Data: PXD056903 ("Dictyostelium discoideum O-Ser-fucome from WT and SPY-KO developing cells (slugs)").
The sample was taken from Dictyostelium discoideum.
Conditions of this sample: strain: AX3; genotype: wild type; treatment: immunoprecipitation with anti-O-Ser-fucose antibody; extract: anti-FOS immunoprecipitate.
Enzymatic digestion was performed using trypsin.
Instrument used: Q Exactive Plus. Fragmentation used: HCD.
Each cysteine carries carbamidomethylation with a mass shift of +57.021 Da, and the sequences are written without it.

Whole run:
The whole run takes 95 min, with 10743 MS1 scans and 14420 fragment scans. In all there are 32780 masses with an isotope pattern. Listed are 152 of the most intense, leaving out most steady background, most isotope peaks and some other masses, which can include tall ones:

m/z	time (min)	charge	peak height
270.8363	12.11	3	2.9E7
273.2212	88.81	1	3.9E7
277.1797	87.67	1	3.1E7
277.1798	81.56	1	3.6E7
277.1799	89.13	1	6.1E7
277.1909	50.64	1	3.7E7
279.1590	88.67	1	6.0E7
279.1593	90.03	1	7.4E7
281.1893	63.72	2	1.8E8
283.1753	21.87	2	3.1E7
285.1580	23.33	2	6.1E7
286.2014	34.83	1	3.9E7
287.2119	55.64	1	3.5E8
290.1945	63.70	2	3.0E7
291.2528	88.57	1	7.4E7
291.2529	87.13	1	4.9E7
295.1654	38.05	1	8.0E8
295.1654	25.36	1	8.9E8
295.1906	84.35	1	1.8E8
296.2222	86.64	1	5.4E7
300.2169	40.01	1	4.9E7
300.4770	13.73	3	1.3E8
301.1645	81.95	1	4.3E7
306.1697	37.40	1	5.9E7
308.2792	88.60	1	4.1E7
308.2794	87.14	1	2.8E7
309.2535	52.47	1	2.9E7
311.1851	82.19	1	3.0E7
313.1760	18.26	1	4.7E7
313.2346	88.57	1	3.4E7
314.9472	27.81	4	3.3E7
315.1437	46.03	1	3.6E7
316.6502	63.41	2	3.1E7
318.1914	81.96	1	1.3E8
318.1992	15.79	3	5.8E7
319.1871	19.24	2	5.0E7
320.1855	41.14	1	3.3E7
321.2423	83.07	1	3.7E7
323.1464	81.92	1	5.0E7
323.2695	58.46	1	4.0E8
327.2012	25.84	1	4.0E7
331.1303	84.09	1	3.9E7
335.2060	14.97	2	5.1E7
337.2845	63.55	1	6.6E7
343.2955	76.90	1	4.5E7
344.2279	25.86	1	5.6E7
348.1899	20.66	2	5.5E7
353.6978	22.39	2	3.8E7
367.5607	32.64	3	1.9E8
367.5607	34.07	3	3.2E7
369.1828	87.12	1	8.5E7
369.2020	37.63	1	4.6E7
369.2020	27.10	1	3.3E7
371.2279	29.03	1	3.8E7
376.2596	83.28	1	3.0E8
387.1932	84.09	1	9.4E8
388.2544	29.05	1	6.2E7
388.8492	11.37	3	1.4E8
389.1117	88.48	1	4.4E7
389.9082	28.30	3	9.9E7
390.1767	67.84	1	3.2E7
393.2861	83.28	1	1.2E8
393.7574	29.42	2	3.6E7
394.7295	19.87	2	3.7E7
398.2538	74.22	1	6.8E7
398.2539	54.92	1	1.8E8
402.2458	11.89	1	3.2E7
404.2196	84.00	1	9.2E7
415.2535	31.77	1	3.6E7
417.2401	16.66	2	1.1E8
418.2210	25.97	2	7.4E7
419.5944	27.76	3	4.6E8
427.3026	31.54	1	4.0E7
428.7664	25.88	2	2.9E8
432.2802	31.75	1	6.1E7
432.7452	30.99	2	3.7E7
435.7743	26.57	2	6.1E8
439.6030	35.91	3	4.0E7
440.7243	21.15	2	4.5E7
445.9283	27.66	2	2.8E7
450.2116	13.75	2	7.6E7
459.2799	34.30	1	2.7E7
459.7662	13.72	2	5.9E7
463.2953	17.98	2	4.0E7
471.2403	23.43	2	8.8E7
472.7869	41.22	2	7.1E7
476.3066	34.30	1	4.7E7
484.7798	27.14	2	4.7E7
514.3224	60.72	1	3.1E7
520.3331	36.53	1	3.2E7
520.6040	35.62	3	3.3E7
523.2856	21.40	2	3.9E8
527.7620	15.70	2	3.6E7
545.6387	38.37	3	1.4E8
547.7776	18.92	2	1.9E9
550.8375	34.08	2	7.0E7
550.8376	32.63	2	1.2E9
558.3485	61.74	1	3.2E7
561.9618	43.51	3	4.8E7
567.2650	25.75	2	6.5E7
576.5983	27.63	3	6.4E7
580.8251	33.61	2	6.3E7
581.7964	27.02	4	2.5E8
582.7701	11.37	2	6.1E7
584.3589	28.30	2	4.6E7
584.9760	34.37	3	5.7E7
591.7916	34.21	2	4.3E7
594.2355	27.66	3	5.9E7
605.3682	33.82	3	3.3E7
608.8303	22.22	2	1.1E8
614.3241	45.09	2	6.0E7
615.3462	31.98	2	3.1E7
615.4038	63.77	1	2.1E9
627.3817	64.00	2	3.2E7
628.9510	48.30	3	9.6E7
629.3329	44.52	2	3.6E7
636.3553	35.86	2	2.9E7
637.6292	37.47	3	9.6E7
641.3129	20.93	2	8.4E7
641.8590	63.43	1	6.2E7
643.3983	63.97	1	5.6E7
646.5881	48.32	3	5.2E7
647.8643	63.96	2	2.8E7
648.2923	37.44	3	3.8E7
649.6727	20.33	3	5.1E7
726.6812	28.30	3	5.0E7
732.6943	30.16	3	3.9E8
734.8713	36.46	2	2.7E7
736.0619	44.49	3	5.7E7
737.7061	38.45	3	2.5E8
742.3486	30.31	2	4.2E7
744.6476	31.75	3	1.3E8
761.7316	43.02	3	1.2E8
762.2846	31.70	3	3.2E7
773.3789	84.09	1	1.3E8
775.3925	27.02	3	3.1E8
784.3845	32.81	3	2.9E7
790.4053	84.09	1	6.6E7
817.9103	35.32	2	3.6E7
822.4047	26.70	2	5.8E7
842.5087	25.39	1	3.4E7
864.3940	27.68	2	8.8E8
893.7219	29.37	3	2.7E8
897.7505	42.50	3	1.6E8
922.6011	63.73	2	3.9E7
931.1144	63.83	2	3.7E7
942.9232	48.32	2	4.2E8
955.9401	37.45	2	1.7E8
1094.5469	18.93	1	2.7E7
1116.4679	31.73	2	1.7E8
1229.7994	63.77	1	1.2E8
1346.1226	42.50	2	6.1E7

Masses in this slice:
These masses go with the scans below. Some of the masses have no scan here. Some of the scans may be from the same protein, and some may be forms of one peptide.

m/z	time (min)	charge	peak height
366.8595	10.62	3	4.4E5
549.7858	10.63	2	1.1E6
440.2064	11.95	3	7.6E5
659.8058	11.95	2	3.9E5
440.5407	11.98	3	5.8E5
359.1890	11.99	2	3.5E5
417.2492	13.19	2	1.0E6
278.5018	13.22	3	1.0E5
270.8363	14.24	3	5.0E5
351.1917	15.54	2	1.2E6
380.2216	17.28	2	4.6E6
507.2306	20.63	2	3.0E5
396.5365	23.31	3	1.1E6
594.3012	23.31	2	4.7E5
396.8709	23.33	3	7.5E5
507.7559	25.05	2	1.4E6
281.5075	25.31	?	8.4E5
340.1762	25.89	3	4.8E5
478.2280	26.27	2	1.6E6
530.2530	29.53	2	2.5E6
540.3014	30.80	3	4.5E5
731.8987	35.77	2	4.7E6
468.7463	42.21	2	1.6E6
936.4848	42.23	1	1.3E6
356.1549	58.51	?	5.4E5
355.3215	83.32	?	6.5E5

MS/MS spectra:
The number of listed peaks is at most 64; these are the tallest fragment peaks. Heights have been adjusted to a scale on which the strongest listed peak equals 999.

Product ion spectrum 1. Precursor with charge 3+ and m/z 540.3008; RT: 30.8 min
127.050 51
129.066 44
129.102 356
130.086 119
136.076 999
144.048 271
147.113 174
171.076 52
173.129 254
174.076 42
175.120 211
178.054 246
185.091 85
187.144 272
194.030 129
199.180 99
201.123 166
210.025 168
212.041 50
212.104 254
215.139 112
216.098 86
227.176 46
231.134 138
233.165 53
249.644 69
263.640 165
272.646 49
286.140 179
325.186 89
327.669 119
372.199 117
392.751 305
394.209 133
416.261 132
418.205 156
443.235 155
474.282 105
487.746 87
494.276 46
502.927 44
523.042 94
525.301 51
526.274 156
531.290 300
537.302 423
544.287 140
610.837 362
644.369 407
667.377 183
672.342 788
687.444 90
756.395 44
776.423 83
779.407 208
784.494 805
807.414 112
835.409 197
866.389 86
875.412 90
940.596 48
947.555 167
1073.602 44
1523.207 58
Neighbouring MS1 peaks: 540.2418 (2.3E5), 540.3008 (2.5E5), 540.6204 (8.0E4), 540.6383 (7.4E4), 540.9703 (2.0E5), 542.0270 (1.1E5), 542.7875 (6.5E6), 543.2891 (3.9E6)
Suggested sequence: RSQATQYPNISLIK (very high)
Fragment assignments:
- y1-H2O, 129.102
- y1-NH3, 130.086
- immonium Y, 136.076
- y1, 147.113
- y3^2, 187.144
- internal LI-CO, 199.180
- internal PN, 212.104
- internal SQ, 216.098
- internal LI, 227.176
- b5-H2O^2, 263.640
- b5^2, 272.646
- internal PNI, 325.186
- b6-H2O^2, 327.669
- b3, 372.199
- y7^2, 392.751
- b7^2, 418.205
- b4, 443.235
- y8^2, 474.282
- internal PNISL, 525.301
- b5-H2O, 526.274
- b5, 544.287
- b6, 672.342
- y6, 687.444
- y7, 784.494
- a7, 807.414
- b7, 835.409
- y8, 947.555
Likely interfering peptide: SLKDTESNVLDLQR (3+), giving y1 175.120, b2 201.123, y3 416.261, y4 531.290, y5 644.369, b8 875.412

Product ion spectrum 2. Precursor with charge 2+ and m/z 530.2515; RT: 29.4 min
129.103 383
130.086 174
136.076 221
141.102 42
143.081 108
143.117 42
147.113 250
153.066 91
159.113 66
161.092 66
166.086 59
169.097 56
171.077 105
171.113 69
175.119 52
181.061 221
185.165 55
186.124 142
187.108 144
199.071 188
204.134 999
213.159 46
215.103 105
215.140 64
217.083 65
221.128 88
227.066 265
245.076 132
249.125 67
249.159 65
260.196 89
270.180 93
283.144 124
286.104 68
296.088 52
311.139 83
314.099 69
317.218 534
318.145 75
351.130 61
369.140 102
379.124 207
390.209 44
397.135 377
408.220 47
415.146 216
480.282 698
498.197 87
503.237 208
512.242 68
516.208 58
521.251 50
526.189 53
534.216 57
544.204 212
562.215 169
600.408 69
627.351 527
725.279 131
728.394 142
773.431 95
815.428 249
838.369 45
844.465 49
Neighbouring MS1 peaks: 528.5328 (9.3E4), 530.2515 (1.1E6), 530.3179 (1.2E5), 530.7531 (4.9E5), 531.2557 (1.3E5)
Suggested sequence: EDSTFYLGK (very high)
Fragment assignments:
- y1-H2O, 129.103
- y1-NH3, 130.086
- immonium Y, 136.076
- internal LG-CO, 143.117
- y1, 147.113
- internal LG, 171.113
- y2-H2O, 186.124
- y2-NH3, 187.108
- y2, 204.134
- a2, 217.083
- internal TF-CO, 221.128
- b2-H2O, 227.066
- b2, 245.076
- internal TF, 249.125
- internal FY-CO, 283.144
- internal FY, 311.139
- b3-H2O, 314.099
- y3, 317.218
- y7^2, 408.220
- b4-H2O, 415.146
- y4, 480.282
- p-H2O^2, 521.251
- b5-H2O, 562.215
- y5, 627.351
- b6-H2O, 725.279
- y6, 728.394
- y7, 815.428
- b7-H2O, 838.369

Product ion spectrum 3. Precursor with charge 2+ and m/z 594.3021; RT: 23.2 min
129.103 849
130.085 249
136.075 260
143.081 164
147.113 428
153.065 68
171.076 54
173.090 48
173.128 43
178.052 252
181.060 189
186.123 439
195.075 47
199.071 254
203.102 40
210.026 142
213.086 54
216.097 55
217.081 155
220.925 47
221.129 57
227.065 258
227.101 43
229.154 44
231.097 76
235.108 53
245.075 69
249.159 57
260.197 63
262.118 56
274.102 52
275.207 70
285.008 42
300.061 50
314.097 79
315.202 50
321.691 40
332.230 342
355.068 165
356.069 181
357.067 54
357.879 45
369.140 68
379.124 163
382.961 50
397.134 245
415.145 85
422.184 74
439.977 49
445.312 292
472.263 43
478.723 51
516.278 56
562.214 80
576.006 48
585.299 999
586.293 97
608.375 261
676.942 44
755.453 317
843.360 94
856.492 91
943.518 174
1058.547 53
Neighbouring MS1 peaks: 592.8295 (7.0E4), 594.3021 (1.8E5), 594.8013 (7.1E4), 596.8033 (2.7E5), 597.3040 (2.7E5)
Against scan 2, this peptide measures about 128.10 Da heavier. Recurring here: scan 2's b2 and y1. Moved by the same mass: that scan's y2 to 332.230 (y3 here), y3 to 445.312 (y4 here), y4 to 608.375 (y5 here), y5 to 755.453 (y6 here), y6 to 856.492 (y7 here).
Suggested sequence: EDSTFYLGKK (very high)
Fragment assignments:
- y1-H2O, 129.103
- y1-NH3, 130.085
- immonium Y, 136.075
- y1, 147.113
- internal GK, 186.123
- a2, 217.081
- b2-H2O, 227.065
- b2, 245.075
- y2, 275.207
- b3-H2O, 314.097
- y3-NH3, 315.202
- y3, 332.230
- b4-H2O, 415.145
- y4, 445.312
- y8^2, 472.263
- b5-H2O, 562.214
- p-H2O^2, 585.299
- y5, 608.375
- y6, 755.453
- y7, 856.492
- y8, 943.518
- y9, 1058.547

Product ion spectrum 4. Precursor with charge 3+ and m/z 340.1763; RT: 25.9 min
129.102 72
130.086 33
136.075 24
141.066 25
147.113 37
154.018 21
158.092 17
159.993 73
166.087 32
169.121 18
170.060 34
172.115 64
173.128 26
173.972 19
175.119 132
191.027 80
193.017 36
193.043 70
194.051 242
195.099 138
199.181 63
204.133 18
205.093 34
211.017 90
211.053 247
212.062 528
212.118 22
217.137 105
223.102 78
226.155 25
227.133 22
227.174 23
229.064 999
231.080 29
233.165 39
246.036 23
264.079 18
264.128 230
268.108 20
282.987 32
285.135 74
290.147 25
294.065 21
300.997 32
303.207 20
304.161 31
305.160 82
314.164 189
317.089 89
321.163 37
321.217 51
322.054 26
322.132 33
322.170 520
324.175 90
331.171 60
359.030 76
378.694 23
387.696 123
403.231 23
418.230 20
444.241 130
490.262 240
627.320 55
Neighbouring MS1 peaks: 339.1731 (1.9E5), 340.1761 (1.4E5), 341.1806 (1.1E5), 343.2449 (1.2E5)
Suggested sequence: MLFHSIDR (very high)
Fragment assignments:
- y1-NH3, 158.092
- y1, 175.119
- a2, 217.137
- y2, 290.147
- y5-H2O^2, 305.160
- y5^2, 314.164
- y6-H2O^2, 378.694
- y6^2, 387.696
- y3, 403.231
- y7^2, 444.241
- y4, 490.262
- y5, 627.320

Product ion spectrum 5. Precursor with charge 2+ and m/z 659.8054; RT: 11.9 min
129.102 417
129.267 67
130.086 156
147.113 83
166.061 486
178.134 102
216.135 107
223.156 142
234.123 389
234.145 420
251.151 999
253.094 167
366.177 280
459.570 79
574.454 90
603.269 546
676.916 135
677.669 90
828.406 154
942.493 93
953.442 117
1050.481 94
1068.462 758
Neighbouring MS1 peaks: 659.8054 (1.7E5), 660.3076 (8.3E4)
Suggested sequence: IHDSNCSGTLSK (high)
Fragment assignments:
- y1-H2O, 129.102
- y1-NH3, 130.086
- y1, 147.113
- y2-H2O, 216.135
- a2, 223.156
- y2, 234.145
- b2, 251.151
- internal HD, 253.094
- b3, 366.177
- y11^2, 603.269
- y9, 953.442
- y10, 1068.462

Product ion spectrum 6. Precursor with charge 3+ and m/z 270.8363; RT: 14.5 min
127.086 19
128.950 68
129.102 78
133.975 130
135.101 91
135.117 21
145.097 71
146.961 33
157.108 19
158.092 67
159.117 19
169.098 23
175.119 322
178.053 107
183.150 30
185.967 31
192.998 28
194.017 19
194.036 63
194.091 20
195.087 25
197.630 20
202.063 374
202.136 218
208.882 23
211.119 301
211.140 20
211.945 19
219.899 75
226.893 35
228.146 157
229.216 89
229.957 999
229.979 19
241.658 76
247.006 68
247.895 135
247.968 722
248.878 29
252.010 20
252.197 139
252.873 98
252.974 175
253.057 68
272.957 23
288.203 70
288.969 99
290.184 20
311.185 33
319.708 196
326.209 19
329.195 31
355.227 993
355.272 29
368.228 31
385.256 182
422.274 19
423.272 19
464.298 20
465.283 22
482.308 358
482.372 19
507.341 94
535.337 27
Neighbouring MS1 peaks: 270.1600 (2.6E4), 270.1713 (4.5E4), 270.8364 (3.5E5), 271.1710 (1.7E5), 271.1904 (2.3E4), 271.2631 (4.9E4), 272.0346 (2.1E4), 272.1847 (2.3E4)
Suggested sequence: TARPPLR (very high)
Fragment assignments:
- a2, 145.097
- y1-H2O, 157.108
- y1-NH3, 158.092
- y1, 175.119
- y4^2, 241.658
- y2, 288.203
- b3-H2O, 311.185
- y5^2, 319.708
- b3, 329.195
- y6^2, 355.227
- y3-NH3, 368.228
- y3, 385.256
- y4-H2O, 464.298
- y4-NH3, 465.283
- y4, 482.308

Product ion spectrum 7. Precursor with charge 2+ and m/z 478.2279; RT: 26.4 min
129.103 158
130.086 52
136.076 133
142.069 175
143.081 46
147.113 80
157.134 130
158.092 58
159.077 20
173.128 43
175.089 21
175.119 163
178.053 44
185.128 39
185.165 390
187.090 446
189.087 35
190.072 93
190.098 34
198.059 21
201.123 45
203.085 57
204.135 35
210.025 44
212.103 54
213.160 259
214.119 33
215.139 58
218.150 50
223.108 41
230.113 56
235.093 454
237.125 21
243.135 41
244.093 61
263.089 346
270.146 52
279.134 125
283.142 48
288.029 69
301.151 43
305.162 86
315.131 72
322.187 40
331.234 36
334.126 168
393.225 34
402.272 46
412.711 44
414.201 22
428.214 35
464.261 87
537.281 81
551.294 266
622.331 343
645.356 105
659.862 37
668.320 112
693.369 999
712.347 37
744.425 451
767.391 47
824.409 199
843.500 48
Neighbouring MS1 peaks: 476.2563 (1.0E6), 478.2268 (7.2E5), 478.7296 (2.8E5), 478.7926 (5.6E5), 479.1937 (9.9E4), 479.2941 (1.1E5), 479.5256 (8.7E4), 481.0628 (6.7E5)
Suggested sequence: MMAASAAFR (very high)
Fragment assignments:
- internal AA, 143.081
- y1-NH3, 158.092
- internal AS, 159.077
- internal MA-CO, 175.089
- y1, 175.119
- internal MA, 203.085
- internal AAS-H2O, 212.103
- internal AAS, 230.113
- a2, 235.093
- b2, 263.089
- internal AASA, 301.151
- y2-NH3, 305.162
- y2, 322.187
- b3, 334.126
- y3, 393.225
- y8^2, 412.711
- y4, 464.261
- y5, 551.294
- y6, 622.331
- y7, 693.369
- y8, 824.409
Likely interfering peptide: LVVNEALAK (2+), giving y1 147.113, b2 213.160, y2 218.150, y3 331.234, y4 402.272, y6 645.356, y7 744.425, y8 843.500

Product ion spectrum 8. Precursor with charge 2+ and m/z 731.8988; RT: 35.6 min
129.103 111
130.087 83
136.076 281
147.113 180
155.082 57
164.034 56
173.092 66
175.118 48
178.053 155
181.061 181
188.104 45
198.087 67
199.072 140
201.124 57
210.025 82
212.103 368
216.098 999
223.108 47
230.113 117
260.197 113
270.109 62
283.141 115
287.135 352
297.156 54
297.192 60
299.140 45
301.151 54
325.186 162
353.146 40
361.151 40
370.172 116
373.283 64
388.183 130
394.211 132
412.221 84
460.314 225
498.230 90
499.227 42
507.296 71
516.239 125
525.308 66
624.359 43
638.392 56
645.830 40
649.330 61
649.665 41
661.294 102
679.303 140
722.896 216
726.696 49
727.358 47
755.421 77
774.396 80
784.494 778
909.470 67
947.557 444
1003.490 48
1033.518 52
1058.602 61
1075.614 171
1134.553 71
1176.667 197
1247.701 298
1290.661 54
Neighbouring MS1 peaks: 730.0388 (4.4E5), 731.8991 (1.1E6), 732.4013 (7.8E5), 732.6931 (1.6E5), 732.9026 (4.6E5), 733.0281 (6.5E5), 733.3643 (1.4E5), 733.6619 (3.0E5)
Against scan 1, this peptide measures about 156.10 Da lighter. The peaks in common include that scan's y1, y7 and y8. Moved by the same mass: scan 1's b3 to 216.098 (b2 here), b4 to 287.135 (b3 here), b5 to 388.183 (b4 here), b6 to 516.239 (b5 here), b7 to 679.303 (b6 here).
Suggested sequence: SQATQYPNISLIK (very high)
Fragment assignments:
- y1-H2O, 129.103
- y1-NH3, 130.087
- immonium Y, 136.076
- y1, 147.113
- internal AT-H2O, 155.082
- internal AT, 173.092
- a2, 188.104
- b2-H2O, 198.087
- b2-NH3, 199.072
- internal IS, 201.124
- internal PN, 212.103
- b2, 216.098
- internal TQ, 230.113
- y2, 260.197
- b3-NH3, 270.109
- internal QAT-H2O, 283.141
- b3, 287.135
- internal QAT, 301.151
- internal PNI, 325.186
- b4-H2O, 370.172
- y3, 373.283
- b4, 388.183
- internal PNIS, 412.221
- y4, 460.314
- b5-H2O, 498.230
- b5, 516.239
- y11^2, 624.359
- internal PNISLI, 638.392
- b6-H2O, 661.294
- b6, 679.303
- p-H2O^2, 722.896
- y7, 784.494
- y8, 947.557
- b9, 1003.490
- y9, 1075.614
- y10, 1176.667
- y11, 1247.701

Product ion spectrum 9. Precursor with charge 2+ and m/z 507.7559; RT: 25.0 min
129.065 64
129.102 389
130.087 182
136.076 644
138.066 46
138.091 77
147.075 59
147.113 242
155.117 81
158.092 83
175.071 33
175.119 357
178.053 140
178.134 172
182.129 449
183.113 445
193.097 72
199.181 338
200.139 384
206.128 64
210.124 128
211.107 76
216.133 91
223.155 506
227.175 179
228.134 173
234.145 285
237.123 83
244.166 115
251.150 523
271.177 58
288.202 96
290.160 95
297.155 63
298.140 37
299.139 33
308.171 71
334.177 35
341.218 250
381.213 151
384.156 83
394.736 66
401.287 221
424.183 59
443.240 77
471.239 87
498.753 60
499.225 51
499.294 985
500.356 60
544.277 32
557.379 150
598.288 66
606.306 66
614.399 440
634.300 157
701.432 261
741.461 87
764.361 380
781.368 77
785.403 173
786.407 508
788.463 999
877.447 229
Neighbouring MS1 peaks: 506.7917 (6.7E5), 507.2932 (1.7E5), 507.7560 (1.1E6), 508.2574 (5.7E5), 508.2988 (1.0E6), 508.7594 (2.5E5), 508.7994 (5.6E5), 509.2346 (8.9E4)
Suggested sequence: HLGYYFSK (very high)
Fragment assignments:
- y1-H2O, 129.102
- y1-NH3, 130.087
- immonium Y, 136.076
- y1, 147.113
- y2-H2O, 216.133
- a2, 223.155
- y2, 234.145
- b2, 251.150
- b3-H2O, 290.160
- b3, 308.171
- internal LGY, 334.177
- y3, 381.213
- internal GYY, 384.156
- a4, 443.240
- b4, 471.239
- p-H2O^2, 498.753
- y4, 544.277
- a5, 606.306
- b5, 634.300
- y6, 764.361
- b6, 781.368
- y7, 877.447

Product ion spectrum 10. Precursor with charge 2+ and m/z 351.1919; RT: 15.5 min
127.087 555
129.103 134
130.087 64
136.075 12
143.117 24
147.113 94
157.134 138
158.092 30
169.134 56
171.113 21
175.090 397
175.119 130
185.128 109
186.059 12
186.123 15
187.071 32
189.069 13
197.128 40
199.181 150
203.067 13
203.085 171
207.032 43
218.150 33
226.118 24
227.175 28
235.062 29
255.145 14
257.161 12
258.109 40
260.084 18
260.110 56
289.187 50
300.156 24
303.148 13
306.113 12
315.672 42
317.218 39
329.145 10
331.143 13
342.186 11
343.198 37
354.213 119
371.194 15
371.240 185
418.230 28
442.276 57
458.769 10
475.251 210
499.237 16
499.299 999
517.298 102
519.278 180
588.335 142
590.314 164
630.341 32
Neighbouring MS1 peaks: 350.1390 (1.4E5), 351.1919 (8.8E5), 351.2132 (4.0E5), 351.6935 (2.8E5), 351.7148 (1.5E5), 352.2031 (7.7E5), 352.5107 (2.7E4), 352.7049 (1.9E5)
Suggested sequence: AMGAPVR (very high)
Fragment assignments:
- y1-NH3, 158.092
- internal PV-CO, 169.134
- a2, 175.090
- y1, 175.119
- internal MG, 189.069
- internal PV, 197.128
- b2, 203.085
- internal GAP, 226.118
- y2-NH3, 257.161
- b3, 260.110
- a4, 303.148
- y6^2, 315.672
- b4, 331.143
- p-H2O^2, 342.186
- y3-NH3, 354.213
- y3, 371.240
- y4, 442.276
- y5, 499.299
- y6, 630.341
Likely interfering peptide: LIGEAAK (2+), giving y1 147.113, y2 218.150, b2 227.175, y3 289.187, y4 418.230, y5 475.251, y6 588.335

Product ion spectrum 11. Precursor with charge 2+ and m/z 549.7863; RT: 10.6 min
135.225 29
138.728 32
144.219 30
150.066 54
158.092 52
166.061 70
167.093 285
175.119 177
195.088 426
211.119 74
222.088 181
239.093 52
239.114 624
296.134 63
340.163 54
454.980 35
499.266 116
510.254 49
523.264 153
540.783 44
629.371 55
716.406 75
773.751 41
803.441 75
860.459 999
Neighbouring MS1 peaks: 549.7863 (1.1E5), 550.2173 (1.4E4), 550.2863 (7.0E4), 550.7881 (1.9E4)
Suggested sequence: THGSSGVVQAR (very high)
Fragment assignments:
- y1-NH3, 158.092
- internal HG-CO, 167.093
- y1, 175.119
- internal HG, 195.088
- a2, 211.119
- b2, 239.114
- b3, 296.134
- y10^2, 499.266
- p-H2O^2, 540.783
- y6, 629.371
- y7, 716.406
- y8, 803.441
- y9, 860.459

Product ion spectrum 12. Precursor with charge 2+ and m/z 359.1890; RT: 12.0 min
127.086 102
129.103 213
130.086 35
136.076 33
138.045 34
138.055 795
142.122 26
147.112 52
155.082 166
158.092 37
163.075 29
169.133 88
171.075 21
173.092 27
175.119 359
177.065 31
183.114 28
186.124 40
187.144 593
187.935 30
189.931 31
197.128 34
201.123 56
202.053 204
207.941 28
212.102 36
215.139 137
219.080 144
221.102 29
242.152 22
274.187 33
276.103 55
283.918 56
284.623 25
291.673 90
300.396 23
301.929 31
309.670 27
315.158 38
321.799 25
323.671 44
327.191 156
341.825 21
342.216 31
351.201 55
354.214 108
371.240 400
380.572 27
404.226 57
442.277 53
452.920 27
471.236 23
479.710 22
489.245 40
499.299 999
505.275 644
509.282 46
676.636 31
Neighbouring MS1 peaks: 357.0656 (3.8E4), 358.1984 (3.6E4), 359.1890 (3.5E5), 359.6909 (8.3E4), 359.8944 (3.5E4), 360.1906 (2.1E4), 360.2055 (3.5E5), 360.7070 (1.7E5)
Relative to scan 10, the neutral mass is about 15.99 Da heavier. The peaks in common include that scan's y1, y3, y4 and y5. Moved by the same mass, divided by the ion's charge: scan 10's b2 to 219.080, b3 to 276.103, y6^2 to 323.671.
Suggested sequence: AM[+15.9949]GAPVR (very high)
Fragment assignments:
- b2-CH4SO, 155.082
- y1-NH3, 158.092
- y1, 175.119
- b3-CH4SO, 212.102
- b2, 219.080
- y2, 274.187
- b3, 276.103
- y6-CH4SO^2, 291.673
- y6-NH3^2, 315.158
- y6^2, 323.671
- p-CH4SO^2, 327.191
- y3-NH3, 354.214
- y3, 371.240
- y4, 442.277
- y5, 499.299

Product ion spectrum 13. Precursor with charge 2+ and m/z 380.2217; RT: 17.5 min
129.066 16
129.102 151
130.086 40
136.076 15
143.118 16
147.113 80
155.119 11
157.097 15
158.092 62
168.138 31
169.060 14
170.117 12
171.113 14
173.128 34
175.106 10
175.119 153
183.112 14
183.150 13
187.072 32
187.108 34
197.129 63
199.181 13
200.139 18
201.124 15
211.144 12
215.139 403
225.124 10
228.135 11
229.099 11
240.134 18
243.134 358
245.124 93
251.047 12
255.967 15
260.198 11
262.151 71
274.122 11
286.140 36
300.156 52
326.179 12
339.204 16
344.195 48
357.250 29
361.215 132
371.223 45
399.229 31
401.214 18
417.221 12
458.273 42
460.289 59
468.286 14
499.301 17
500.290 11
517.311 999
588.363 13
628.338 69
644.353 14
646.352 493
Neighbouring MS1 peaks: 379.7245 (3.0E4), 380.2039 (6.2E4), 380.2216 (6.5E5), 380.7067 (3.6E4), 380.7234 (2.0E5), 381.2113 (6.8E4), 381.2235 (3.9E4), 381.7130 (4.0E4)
Suggested sequence: IEGVVSR (very high)
Fragment assignments:
- internal GV-CO, 129.102
- internal GV, 157.097
- y1-NH3, 158.092
- internal EG-H2O, 169.060
- y1, 175.119
- internal EG, 187.072
- internal VS, 187.108
- a2, 215.139
- b2-H2O, 225.124
- b2, 243.134
- y2-NH3, 245.124
- y2, 262.151
- internal EGV, 286.140
- b3, 300.156
- y3-NH3, 344.195
- b4, 399.229
- y4, 460.289
- y5-H2O, 499.301
- y5, 517.311
- y6-H2O, 628.338
- y6, 646.352

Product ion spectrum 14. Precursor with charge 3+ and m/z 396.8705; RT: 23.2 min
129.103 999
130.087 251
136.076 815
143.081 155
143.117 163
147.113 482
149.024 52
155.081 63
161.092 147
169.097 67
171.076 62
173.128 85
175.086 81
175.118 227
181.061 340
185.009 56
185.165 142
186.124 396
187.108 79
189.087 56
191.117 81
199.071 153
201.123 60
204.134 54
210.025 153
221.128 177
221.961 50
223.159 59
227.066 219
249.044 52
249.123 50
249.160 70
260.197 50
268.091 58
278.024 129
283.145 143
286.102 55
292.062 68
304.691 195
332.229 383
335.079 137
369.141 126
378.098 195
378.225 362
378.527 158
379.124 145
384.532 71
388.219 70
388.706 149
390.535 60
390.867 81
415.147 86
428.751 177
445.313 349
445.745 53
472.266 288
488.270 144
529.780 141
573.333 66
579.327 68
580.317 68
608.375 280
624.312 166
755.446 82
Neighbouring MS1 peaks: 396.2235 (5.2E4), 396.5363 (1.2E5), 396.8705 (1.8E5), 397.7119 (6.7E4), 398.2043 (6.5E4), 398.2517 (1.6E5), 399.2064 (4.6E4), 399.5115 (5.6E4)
Suggested sequence: EDSTFYLGKK via the M+1 peak (very high)
Fragment assignments:
- y1-H2O, 129.103
- y1-NH3, 130.087
- immonium Y, 136.076
- y1, 147.113
- internal ST-CO, 161.092
- internal ST-H2O, 171.076
- internal GK, 186.124
- internal ST, 189.087
- internal TF-CO, 221.128
- y4^2, 223.159
- b2-H2O, 227.066
- internal TF, 249.123
- y5^2, 304.691
- y3, 332.229
- y6^2, 378.225
- p-H2O^3, 390.535
- p-H2O^3 isotope, 390.867
- b4-H2O, 415.147
- y7^2, 428.751
- y4, 445.313
- y8^2, 472.266
- y9^2, 529.780
- y5, 608.375
- y6, 755.446

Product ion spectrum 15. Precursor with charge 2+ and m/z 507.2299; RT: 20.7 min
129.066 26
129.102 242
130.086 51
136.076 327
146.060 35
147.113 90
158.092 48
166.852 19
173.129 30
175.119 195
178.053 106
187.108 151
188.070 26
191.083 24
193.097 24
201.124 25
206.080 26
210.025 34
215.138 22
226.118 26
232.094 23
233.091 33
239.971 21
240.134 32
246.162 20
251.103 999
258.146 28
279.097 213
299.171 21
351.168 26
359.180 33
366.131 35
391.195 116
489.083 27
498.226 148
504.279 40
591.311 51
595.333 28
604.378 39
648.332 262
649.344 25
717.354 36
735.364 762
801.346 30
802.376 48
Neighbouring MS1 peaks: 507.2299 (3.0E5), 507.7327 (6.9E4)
Suggested sequence: DYSGSLSER (very high)
Fragment assignments:
- immonium Y, 136.076
- y1-NH3, 158.092
- internal SL-CO, 173.129
- y1, 175.119
- internal SL, 201.124
- internal SGS, 232.094
- internal GSL-H2O, 240.134
- a2, 251.103
- internal GSL, 258.146
- b2, 279.097
- y7-H2O^2, 359.180
- b3, 366.131
- y3, 391.195
- p-H2O^2, 498.226
- y4, 504.279
- y5, 591.311
- y6, 648.332
- y7-H2O, 717.354
- y7, 735.364

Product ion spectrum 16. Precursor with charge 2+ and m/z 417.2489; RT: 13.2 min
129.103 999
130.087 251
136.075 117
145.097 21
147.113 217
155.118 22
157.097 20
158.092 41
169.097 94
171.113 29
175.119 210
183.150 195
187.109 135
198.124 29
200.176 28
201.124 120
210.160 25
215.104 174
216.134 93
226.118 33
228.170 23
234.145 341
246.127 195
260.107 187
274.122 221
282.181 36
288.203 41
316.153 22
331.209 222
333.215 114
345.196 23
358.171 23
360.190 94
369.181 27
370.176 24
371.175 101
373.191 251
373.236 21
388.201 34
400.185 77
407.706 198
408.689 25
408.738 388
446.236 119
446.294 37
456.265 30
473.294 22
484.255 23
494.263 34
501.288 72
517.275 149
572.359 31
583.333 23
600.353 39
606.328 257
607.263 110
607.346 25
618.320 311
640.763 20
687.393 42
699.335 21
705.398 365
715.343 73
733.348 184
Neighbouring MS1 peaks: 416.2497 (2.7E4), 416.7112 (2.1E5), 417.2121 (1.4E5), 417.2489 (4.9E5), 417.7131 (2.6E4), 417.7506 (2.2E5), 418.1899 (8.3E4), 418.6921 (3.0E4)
Suggested sequence: KVCLVSK (very high)
Fragment assignments:
- y1-H2O, 129.103
- y1-NH3, 130.087
- y1, 147.113
- a2, 200.176
- b2-H2O, 210.160
- y2-H2O, 216.134
- b2, 228.170
- y2, 234.145
- y3, 333.215
- b3-NH3, 371.175
- internal VCL, 373.191
- b3, 388.201
- p-NH3^2, 408.738
- y4, 446.294
- a4, 473.294
- b4-NH3, 484.255
- b4, 501.288
- a5, 572.359
- b5-NH3, 583.333
- b5, 600.353
- y5, 606.328
- b6, 687.393
- y6, 705.398

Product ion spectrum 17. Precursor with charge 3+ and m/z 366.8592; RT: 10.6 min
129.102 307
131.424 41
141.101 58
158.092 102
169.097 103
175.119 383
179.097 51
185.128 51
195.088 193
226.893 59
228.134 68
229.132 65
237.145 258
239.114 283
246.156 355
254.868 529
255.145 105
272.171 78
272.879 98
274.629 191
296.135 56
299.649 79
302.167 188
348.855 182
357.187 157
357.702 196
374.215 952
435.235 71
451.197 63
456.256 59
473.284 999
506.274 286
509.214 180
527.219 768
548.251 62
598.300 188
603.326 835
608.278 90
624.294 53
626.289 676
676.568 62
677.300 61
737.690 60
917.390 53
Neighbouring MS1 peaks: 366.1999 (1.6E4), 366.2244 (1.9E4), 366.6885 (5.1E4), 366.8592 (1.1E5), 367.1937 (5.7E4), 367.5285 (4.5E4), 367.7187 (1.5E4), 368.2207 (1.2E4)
The same neutral mass as scan 11, at another charge and at about the same time. Recurring here: scan 11's b2, b3 and y1.
Suggested sequence: THGSSGVVQAR (very high)
Fragment assignments:
- y1-NH3, 158.092
- y1, 175.119
- y3-NH3^2, 179.097
- internal HG, 195.088
- internal VQ, 228.134
- y2-NH3, 229.132
- y4^2, 237.145
- b2, 239.114
- y2, 246.156
- b3, 296.135
- y3-NH3, 357.187
- y3, 374.215
- y4-NH3, 456.256
- y4, 473.284
- b6-H2O, 509.214
- b6, 527.219
- b7-H2O, 608.278
- b7, 626.289

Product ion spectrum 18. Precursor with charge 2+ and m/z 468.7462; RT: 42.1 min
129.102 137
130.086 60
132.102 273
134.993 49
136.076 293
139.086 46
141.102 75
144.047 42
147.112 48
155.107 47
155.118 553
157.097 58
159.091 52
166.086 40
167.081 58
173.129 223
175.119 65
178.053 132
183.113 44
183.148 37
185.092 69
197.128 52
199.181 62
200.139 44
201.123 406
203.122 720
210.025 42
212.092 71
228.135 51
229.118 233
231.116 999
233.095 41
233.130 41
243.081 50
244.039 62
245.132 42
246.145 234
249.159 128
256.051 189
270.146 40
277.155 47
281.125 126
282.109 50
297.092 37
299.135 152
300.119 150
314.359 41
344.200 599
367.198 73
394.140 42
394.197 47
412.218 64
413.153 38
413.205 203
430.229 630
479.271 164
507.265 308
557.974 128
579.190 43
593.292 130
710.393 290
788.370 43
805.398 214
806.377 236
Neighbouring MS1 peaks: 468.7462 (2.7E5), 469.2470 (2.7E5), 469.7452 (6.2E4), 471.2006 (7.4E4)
Suggested sequence: VMLYPSNI (very high)
Fragment assignments:
- y1, 132.102
- immonium Y, 136.076
- internal PS-CO, 157.097
- internal PS-H2O, 167.081
- internal PS, 185.092
- a2, 203.122
- y2-H2O, 228.135
- y2-NH3, 229.118
- b2, 231.116
- internal ML, 245.132
- y2, 246.145
- internal LY-CO, 249.159
- internal LY, 277.155
- internal PSN-H2O, 281.125
- internal PSN, 299.135
- b3, 344.200
- y4-H2O, 412.218
- y4-NH3, 413.205
- y4, 430.229
- a4, 479.271
- b4, 507.265
- y5, 593.292
- b7-NH3, 788.370
- b7, 805.398

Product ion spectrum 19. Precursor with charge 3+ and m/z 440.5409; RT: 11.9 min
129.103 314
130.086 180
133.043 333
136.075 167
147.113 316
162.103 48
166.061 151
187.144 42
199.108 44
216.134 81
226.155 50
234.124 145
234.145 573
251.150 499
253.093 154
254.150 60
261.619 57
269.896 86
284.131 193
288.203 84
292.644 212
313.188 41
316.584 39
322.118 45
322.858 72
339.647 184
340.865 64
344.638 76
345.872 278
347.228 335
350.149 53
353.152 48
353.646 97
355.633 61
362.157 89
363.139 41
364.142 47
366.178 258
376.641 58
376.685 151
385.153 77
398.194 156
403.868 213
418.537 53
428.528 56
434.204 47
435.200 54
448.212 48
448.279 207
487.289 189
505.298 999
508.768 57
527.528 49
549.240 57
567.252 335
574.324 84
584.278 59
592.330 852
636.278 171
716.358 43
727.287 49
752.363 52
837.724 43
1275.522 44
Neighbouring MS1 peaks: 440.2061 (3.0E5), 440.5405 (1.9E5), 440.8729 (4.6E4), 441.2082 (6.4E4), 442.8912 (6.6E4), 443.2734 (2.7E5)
Suggested sequence: IHDSNCSGTLSK via the M+1 peak (very high)
Fragment assignments:
- y1-H2O, 129.103
- y1-NH3, 130.086
- immonium C(cam), 133.043
- y1, 147.113
- y2-H2O, 216.134
- y2, 234.145
- b2, 251.150
- internal HD, 253.093
- b5^2, 284.131
- y3, 347.228
- b6-NH3^2, 355.633
- b6^2, 364.142
- b3, 366.178
- y7^2, 376.685
- p-H2O^3, 434.204
- b4-H2O, 435.200
- y4, 448.279
- y5-H2O, 487.289
- y5, 505.298
- b5-H2O, 549.240
- b5, 567.252
- y6-H2O, 574.324
- y6, 592.330
- b6, 727.287
- y7, 752.363

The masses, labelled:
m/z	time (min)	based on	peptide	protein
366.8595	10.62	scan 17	THGSSGVVQAR	rpl35a
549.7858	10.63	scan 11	THGSSGVVQAR	rpl35a
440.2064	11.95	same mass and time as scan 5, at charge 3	IHDSNCSGTLSK	cbpP
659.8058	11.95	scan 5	IHDSNCSGTLSK	cbpP
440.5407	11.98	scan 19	IHDSNCSGTLSK via the M+1 peak	cbpP
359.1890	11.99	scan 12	AM[+15.9949]GAPVR	rpl35a
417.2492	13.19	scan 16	KVCLVSK	rpl35a
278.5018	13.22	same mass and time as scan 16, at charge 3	KVCLVSK	rpl35a
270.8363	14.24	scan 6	TARPPLR	-
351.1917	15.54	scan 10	AMGAPVR	rpl35a
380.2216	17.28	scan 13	IEGVVSR	rpl35a
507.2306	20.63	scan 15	DYSGSLSER	cbpP
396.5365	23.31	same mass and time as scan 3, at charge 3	EDSTFYLGKK	rpl35a
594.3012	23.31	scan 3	EDSTFYLGKK	rpl35a
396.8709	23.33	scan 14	EDSTFYLGKK via the M+1 peak	rpl35a
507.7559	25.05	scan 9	HLGYYFSK	cbpP
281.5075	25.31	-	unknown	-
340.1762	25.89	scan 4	MLFHSIDR	cbpP
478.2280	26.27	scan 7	MMAASAAFR	cbpP
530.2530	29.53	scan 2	EDSTFYLGK	rpl35a
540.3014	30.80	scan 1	RSQATQYPNISLIK	rpl35a
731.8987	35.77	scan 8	SQATQYPNISLIK	rpl35a
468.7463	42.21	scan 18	VMLYPSNI	rpl35a
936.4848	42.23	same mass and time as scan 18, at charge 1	VMLYPSNI	rpl35a
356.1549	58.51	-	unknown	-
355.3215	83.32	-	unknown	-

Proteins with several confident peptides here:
- Scans 1, 2, 3, 8, 10, 11, 12, 13, 14, 16, 17 and 18: 9 peptides of Large ribosomal subunit protein eL33 (rpl35a, Q55BN7). These scans cover residues 15-51, 72-82 and 91-105 of its 105 residues.
- Scans 4, 5, 7, 9, 15 and 19: 5 peptides of Calcium-binding protein P (cbpP, P35085). These scans cover residues 401-421, 430-437 and 442-458 of its 467 residues.